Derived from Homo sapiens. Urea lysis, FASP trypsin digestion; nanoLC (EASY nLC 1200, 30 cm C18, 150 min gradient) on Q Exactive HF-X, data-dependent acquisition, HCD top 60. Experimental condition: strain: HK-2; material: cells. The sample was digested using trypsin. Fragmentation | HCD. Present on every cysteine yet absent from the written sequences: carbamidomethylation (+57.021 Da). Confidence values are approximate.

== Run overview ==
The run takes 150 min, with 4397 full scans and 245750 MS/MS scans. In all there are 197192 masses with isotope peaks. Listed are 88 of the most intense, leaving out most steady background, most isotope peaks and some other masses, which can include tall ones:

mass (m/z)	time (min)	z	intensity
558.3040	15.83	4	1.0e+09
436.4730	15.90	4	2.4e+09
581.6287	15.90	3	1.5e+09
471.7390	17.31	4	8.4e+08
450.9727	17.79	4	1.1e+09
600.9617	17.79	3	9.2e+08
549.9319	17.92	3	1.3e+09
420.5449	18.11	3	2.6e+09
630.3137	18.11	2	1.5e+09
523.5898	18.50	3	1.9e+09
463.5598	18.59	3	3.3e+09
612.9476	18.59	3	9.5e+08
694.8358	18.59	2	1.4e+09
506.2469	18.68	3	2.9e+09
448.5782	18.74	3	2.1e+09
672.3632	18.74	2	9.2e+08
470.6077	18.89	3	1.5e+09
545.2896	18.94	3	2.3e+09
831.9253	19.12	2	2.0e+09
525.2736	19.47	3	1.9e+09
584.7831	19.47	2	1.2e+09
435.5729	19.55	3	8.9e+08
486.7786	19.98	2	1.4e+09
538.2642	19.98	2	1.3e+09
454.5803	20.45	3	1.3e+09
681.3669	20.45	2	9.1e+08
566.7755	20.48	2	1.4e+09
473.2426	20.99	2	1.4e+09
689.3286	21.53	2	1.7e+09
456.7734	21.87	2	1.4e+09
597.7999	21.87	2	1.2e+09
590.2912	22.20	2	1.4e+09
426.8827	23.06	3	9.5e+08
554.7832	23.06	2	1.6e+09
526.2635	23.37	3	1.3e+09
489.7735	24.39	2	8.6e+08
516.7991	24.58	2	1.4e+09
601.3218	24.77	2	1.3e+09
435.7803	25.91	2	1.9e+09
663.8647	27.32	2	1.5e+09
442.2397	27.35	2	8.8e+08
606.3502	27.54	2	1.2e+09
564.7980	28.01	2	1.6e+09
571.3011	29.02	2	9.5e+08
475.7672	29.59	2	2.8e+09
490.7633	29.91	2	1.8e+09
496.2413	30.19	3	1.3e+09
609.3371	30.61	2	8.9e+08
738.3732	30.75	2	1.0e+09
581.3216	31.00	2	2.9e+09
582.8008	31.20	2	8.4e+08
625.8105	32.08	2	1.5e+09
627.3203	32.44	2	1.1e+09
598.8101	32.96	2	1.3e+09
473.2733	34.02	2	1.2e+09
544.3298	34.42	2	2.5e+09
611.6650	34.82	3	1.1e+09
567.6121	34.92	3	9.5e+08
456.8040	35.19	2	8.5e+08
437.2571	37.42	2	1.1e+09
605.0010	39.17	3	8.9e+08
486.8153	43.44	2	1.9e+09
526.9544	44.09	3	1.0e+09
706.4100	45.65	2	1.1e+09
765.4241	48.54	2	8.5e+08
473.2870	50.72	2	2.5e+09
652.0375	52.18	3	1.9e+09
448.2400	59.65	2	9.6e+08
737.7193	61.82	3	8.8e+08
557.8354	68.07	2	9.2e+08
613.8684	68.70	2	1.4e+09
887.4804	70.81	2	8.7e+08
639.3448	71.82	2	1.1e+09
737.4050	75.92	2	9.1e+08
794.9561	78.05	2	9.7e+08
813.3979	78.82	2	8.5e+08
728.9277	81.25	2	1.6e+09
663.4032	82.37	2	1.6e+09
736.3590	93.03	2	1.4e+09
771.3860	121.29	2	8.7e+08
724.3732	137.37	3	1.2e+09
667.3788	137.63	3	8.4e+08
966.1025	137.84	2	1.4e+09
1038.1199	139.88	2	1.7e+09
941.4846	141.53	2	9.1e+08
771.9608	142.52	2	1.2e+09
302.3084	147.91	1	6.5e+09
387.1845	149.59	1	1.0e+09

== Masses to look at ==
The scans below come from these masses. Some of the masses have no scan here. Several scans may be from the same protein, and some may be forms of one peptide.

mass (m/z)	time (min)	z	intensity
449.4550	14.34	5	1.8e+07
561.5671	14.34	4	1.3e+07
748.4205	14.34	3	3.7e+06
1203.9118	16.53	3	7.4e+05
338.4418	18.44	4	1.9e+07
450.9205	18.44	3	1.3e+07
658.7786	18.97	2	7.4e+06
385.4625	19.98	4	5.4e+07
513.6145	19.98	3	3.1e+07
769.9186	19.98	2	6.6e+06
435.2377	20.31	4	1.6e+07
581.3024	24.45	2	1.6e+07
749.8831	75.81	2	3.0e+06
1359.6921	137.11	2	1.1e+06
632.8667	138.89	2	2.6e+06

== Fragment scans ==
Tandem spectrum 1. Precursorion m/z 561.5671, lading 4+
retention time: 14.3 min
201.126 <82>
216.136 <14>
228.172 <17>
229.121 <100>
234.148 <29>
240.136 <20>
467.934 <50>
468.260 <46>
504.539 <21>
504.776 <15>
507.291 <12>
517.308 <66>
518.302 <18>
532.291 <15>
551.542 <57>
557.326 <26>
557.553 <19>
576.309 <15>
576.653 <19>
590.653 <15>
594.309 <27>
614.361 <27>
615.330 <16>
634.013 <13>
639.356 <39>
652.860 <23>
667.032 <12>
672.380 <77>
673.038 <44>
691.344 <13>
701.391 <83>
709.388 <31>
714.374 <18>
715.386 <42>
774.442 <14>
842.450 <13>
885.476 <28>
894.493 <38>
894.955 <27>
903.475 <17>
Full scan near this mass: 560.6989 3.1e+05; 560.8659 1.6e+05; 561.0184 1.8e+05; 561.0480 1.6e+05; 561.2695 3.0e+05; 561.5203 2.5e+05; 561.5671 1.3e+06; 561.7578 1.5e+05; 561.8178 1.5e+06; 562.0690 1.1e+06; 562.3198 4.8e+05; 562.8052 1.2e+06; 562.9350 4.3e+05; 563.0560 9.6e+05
Putative IDs:
#1 VEVKEEKPSVSKEEKPSVSK, 0.99
Protein: Band 4.1-like protein 2 (EPB41L2, O43491)
Annotation: 234.148 = y2; 517.308 = y5; 774.442 = y7; 903.475 = y8; 652.860 = y12 2+; 701.391 = y13 2+; 467.934 = y13 3+; 894.493 = y16 2+; 639.356 = y17 3+; 672.380 = y18 3+; 504.539 = y18 4+; 715.386 = y19 3+; 229.121 = b2; 714.374 = b6; 842.450 = b7; 576.309 = b15 3+; 216.136 = y2-H2O; 885.476 = y8-H2O; 507.291 = y9-H2O 2+; 504.776 = b9-H2O 2+; 201.126 = a2; 228.172 = VK internal

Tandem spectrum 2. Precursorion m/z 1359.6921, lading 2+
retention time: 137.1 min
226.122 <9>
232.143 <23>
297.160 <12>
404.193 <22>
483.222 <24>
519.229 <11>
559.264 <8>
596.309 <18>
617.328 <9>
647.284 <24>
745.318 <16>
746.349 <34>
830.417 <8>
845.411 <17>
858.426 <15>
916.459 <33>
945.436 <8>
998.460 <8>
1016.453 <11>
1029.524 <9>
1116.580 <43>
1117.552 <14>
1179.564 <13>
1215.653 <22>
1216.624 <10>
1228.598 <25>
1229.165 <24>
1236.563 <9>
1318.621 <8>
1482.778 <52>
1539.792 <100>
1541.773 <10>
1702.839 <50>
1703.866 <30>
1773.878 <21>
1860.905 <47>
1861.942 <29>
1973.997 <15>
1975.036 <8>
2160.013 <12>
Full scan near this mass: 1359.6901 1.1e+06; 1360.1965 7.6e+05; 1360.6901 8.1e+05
Putative IDs:
#1 DFPGAAGEISAYGPGLVSIAVVQDGDGR, 0.99
Protein: Band 4.1-like protein 2 (EPB41L2, O43491)
Annotation: 232.143 = y2; 404.193 = y4; 647.284 = y6; 746.349 = y7; 845.411 = y8; 916.459 = y9; 1029.524 = y10; 1116.580 = y11; 1215.653 = y12; 1482.778 = y15; 1539.792 = y16; 1773.878 = y18; 1973.997 = y20; 745.318 = b8; 945.436 = b10; 1016.453 = b11; 1236.563 = b13; 998.460 = b11-H2O; 226.122 = PGA internal; 297.160 = PGAA internal; 483.222 = PGAAGE internal

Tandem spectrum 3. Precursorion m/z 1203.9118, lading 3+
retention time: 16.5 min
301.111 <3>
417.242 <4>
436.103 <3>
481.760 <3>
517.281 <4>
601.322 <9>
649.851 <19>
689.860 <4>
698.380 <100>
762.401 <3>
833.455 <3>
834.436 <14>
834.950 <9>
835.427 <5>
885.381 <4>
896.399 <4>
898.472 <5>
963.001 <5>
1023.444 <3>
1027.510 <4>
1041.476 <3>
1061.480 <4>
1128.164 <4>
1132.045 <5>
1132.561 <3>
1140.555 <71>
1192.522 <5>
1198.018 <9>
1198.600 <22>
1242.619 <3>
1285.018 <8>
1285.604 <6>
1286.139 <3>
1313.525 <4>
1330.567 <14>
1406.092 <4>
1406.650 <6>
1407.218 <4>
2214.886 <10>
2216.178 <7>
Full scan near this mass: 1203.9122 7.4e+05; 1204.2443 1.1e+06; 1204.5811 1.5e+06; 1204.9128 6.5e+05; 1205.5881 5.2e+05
Putative IDs:
#1 EVAENQQNQSSDPEEEKGSQPPPAAESQSSLRR, 0.90
Protein: Band 4.1-like protein 2 (EPB41L2, O43491)
Annotation: 833.455 = y7; 417.242 = y7 2+; 481.760 = y8 2+; 517.281 = y9 2+; 601.322 = y11 2+; 649.851 = y12 2+; 698.380 = y13 2+; 762.401 = y14 2+; 834.436 = y16 2+; 898.472 = y17 2+; 963.001 = y18 2+; 1027.510 = y19 2+; 1140.555 = y21 2+; 1041.476 = b9; 1330.567 = b12; 689.860 = y13-NH3 2+; 1132.045 = y21-NH3 2+; 896.399 = b8-NH3; 1023.444 = b9-H2O; 1313.525 = b12-NH3

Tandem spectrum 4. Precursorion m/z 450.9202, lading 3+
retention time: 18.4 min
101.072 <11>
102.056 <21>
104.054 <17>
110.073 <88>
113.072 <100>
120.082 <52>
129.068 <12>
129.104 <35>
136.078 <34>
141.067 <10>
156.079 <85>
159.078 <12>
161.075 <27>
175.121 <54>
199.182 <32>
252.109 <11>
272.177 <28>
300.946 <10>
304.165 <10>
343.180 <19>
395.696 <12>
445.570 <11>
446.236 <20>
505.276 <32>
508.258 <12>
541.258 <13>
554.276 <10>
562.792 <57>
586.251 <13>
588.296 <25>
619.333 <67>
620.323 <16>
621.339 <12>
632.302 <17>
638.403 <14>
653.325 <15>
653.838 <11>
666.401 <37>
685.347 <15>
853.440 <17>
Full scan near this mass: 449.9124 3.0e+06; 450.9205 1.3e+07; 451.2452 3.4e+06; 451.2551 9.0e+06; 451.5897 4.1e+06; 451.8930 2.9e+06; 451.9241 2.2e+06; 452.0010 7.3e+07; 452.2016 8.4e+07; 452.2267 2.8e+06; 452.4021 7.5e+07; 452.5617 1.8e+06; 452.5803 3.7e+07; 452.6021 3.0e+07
Putative IDs:
#1 LIDRPAPHFER, 0.99
Protein: Band 4.1-like protein 2 (EPB41L2, O43491) (or a close relative)
Annotation: 175.121 = y1; 304.165 = y2; 588.296 = y4; 685.347 = y5; 343.180 = y5 2+; 853.440 = y7; 505.276 = y8 2+; 562.792 = y9 2+; 619.333 = y10 2+; 666.401 = b6; 554.276 = y9-NH3 2+; 199.182 = a2; 638.403 = a6; 102.056 = immonium E; 110.073 = immonium H; 120.082 = immonium F

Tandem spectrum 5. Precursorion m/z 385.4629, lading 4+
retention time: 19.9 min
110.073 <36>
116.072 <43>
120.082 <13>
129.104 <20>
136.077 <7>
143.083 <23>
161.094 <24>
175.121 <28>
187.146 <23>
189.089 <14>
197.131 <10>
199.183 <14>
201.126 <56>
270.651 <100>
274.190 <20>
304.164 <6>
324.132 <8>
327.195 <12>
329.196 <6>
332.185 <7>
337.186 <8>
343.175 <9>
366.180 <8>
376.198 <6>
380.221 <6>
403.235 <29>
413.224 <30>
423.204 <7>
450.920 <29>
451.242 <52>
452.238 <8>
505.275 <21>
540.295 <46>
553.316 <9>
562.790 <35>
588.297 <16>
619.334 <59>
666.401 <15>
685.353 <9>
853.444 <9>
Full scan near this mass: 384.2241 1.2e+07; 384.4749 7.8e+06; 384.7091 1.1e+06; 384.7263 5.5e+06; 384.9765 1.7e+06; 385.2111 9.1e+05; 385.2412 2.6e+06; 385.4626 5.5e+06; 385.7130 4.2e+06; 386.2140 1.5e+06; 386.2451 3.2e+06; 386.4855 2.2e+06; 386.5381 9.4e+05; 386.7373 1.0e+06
Compared with scan 4, the neutral mass is about 188.08 Da heavier. The peaks in common include scan 4's y2, y4, y5, y5 2+, y7, y8 2+, y9 2+ and y10 2+.
Putative IDs:
#1 STLIDRPAPHFER, 0.99
Protein: Band 4.1-like protein 2 (EPB41L2, O43491)
Annotation: 175.121 = y1; 304.164 = y2; 588.297 = y4; 685.353 = y5; 343.175 = y5 2+; 853.444 = y7; 505.275 = y8 2+; 337.186 = y8 3+; 562.790 = y9 2+; 619.334 = y10 2+; 413.224 = y10 3+; 450.920 = y11 3+; 189.089 = b2; 161.094 = a2; 110.073 = immonium H; 120.082 = immonium F

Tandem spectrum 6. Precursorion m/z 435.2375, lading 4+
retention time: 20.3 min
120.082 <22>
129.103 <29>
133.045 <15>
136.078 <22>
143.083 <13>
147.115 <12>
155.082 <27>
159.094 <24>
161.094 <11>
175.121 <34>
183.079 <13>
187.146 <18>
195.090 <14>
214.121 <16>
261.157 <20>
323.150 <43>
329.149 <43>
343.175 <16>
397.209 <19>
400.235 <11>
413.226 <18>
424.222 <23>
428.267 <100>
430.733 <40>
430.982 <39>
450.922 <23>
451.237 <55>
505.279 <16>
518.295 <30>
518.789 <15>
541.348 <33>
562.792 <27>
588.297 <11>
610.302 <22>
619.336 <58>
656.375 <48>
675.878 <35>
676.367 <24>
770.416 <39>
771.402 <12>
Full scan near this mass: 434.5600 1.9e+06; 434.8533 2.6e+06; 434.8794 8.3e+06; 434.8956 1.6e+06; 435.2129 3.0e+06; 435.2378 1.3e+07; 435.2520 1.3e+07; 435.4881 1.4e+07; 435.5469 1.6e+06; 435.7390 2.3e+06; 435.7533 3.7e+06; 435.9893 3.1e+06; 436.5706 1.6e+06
Compared with scan 5, this peptide measures about 199.10 Da heavier. Recurring here: scan 5's y1, y4, y5 2+, y8 2+, y9 2+, y10 2+, y10 3+ and y11 3+.
Putative IDs:
#1 QASTLIDRPAPHFER, 0.99
Protein: Band 4.1-like protein 2 (EPB41L2, O43491)
Annotation: 175.121 = y1; 451.237 = y3; 588.297 = y4; 343.175 = y5 2+; 505.279 = y8 2+; 562.792 = y9 2+; 619.336 = y10 2+; 413.226 = y10 3+; 675.878 = y11 2+; 450.922 = y11 3+; 183.079 = b2-NH3; 518.295 = b10-H2O 2+; 518.789 = b10-NH3 2+; 430.733 = precursor-H2O 4+; 430.982 = precursor-NH3 4+; 120.082 = immonium F

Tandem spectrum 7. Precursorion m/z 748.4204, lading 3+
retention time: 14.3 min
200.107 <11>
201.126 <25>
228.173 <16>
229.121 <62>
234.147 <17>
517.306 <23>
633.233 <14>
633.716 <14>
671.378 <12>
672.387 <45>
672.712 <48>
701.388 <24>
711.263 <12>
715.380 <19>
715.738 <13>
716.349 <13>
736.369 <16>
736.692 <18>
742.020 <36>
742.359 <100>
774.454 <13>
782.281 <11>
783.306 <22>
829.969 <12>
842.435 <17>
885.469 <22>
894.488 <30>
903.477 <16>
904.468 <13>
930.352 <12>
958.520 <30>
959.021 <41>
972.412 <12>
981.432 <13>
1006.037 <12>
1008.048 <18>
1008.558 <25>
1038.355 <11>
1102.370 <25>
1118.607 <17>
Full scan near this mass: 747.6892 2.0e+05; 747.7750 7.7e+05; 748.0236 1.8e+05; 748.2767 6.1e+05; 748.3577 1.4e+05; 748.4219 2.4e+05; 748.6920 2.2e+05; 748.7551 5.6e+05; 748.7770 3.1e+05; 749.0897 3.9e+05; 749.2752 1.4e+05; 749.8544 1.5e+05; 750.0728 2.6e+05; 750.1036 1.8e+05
Same neutral mass as scan 1, at another charge and at about the same time. The peaks in common include scan 1's b2, y2, y5, y7, y8, y13 2+ and y16 2+.
Putative IDs:
#1 VEVKEEKPSVSKEEKPSVSK, 0.90
Protein: Band 4.1-like protein 2 (EPB41L2, O43491)
Annotation: 234.147 = y2; 517.306 = y5; 774.454 = y7; 903.477 = y8; 1118.607 = y10; 701.388 = y13 2+; 829.969 = y15 2+; 894.488 = y16 2+; 958.520 = y17 2+; 1008.048 = y18 2+; 229.121 = b2; 885.469 = y8-H2O; 1008.558 = b9-H2O; 201.126 = a2; 959.021 = y17 2+ isotope

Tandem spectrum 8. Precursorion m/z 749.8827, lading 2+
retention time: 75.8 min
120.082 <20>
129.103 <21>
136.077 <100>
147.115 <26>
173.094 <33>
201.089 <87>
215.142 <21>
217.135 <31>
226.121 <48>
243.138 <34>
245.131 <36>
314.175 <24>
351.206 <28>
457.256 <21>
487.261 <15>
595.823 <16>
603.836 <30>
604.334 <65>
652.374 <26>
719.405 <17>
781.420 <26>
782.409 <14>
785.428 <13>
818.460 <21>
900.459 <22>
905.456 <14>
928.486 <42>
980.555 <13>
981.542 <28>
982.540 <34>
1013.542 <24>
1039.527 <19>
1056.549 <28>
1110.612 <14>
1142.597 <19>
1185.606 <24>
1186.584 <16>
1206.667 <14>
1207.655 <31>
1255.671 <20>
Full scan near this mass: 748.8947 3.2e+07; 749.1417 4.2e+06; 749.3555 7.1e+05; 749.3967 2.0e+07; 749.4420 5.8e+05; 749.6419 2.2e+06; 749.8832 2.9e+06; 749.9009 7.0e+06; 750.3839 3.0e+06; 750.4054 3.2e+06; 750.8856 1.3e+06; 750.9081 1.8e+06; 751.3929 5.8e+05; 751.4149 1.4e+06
Putative IDs:
#1 AELEQFESTIGFK, 0.99
Protein: Band 4.1-like protein 2 (EPB41L2, O43491)
Annotation: 147.115 = y1; 351.206 = y3; 652.374 = y6; 781.420 = y7; 928.486 = y8; 1056.549 = y9; 201.089 = b2; 314.175 = b3; 129.103 = y1-H2O; 1039.527 = y9-NH3; 173.094 = a2; 120.082 = immonium F

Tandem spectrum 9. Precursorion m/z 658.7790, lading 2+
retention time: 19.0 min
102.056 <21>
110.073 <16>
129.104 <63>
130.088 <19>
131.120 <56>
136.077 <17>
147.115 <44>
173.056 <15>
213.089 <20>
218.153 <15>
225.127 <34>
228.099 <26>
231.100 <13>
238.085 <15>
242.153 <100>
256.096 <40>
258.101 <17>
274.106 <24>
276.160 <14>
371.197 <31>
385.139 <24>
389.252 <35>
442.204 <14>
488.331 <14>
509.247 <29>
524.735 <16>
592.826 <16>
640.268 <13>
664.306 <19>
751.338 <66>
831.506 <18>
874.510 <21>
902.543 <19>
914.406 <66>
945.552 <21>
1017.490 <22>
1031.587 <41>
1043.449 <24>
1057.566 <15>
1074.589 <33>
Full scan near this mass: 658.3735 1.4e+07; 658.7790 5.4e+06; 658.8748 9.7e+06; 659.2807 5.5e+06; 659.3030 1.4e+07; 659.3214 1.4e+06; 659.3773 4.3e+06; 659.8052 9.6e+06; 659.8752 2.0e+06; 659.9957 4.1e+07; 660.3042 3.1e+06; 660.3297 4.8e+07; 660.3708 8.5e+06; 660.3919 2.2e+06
Putative IDs:
#1 DGTEYSCDLEK, 0.99
Protein: Band 4.1-like protein 2 (EPB41L2, O43491)
Annotation: 147.115 = y1; 276.160 = y2; 664.306 = y5; 751.338 = y6; 914.406 = y7; 1043.449 = y8; 173.056 = b2; 274.106 = b3; 129.104 = y1-H2O; 130.088 = y1-NH3; 256.096 = b3-H2O; 385.139 = b4-H2O; 102.056 = immonium E; 136.077 = immonium Y

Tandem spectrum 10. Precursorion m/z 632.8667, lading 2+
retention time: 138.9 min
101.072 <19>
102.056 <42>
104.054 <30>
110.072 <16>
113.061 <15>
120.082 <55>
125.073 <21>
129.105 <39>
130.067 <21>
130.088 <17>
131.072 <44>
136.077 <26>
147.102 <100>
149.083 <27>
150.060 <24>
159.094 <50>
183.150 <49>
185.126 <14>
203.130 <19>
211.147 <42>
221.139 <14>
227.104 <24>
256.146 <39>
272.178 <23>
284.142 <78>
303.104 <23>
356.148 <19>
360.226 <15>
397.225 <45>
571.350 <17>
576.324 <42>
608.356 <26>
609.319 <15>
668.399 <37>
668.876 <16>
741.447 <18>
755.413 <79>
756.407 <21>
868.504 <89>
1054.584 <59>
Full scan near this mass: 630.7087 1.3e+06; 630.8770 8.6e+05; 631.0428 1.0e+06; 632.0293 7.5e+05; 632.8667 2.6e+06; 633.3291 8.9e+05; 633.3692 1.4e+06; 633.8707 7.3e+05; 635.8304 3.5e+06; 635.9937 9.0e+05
Putative IDs:
#1 LPWLFTFNVK, 0.99
Protein: Band 4.1-like protein 2 (EPB41L2, O43491)
Annotation: 360.226 = y3; 608.356 = y5; 755.413 = y6; 868.504 = y7; 1054.584 = y8; 576.324 = y9 2+; 211.147 = b2; 397.225 = b3; 129.105 = y1-H2O; 130.088 = y1-NH3; 183.150 = a2; 120.082 = immonium F; 159.094 = immonium W

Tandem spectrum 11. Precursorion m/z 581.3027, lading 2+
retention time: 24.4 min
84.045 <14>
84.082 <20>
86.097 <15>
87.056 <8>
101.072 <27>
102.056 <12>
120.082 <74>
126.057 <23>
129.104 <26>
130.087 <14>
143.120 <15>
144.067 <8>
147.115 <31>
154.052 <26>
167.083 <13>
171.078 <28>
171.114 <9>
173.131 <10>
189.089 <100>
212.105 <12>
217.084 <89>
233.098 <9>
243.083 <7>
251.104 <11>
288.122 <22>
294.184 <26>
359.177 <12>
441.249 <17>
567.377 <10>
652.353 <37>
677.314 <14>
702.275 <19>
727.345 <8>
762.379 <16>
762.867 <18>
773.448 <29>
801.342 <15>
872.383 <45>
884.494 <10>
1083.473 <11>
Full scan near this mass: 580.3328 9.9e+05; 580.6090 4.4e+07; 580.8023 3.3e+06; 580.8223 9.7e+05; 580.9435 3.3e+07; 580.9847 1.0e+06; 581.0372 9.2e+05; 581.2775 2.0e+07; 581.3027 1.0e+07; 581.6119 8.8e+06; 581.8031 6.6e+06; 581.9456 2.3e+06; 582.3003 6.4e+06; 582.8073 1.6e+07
Putative IDs:
#1 EMQPTELVSK, 0.50
Protein: Band 4.1-like protein 2 (EPB41L2, O43491), if the peptide is right
Annotation: 147.115 = y1; 773.448 = y7; 129.104 = y1-H2O; 130.087 = y1-NH3; 243.083 = b2-H2O; 102.056 = a1; 233.098 = a2; 84.045 = immonium E-H2O; 84.082 = immonium K-NH3; 86.097 = immonium L/I; 101.072 = immonium Q

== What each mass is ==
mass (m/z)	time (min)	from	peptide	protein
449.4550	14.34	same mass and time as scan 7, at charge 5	VEVKEEKPSVSKEEKPSVSK	EPB41L2
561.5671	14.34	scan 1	VEVKEEKPSVSKEEKPSVSK	EPB41L2
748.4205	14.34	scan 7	VEVKEEKPSVSKEEKPSVSK	EPB41L2
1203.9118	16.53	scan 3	EVAENQQNQSSDPEEEKGSQPPPAAESQSSLRR	EPB41L2
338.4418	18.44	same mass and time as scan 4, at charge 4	LIDRPAPHFER	EPB41L2 (or a close relative)
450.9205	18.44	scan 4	LIDRPAPHFER	EPB41L2 (or a close relative)
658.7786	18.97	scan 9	DGTEYSCDLEK	EPB41L2
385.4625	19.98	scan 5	STLIDRPAPHFER	EPB41L2
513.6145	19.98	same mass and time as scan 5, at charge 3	STLIDRPAPHFER	EPB41L2
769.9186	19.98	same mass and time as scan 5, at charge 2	STLIDRPAPHFER	EPB41L2
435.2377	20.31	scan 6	QASTLIDRPAPHFER	EPB41L2
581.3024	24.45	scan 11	EMQPTELVSK (uncertain)	EPB41L2, if the peptide is right
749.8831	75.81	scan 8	AELEQFESTIGFK	EPB41L2
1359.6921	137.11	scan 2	DFPGAAGEISAYGPGLVSIAVVQDGDGR	EPB41L2
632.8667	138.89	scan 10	LPWLFTFNVK	EPB41L2

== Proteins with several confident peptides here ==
- Scans 1, 2, 3, 4, 5, 6, 7, 8, 9 and 10: 9 peptides of Band 4.1-like protein 2 (EPB41L2, O43491). These scans cover residues 29-61, 141-160, 226-236, 286-295, 462-474, 527-541 and 566-593 of its 1005 residues. 1 of the peptides could also come from a close relative. Scan 11 may belong here too.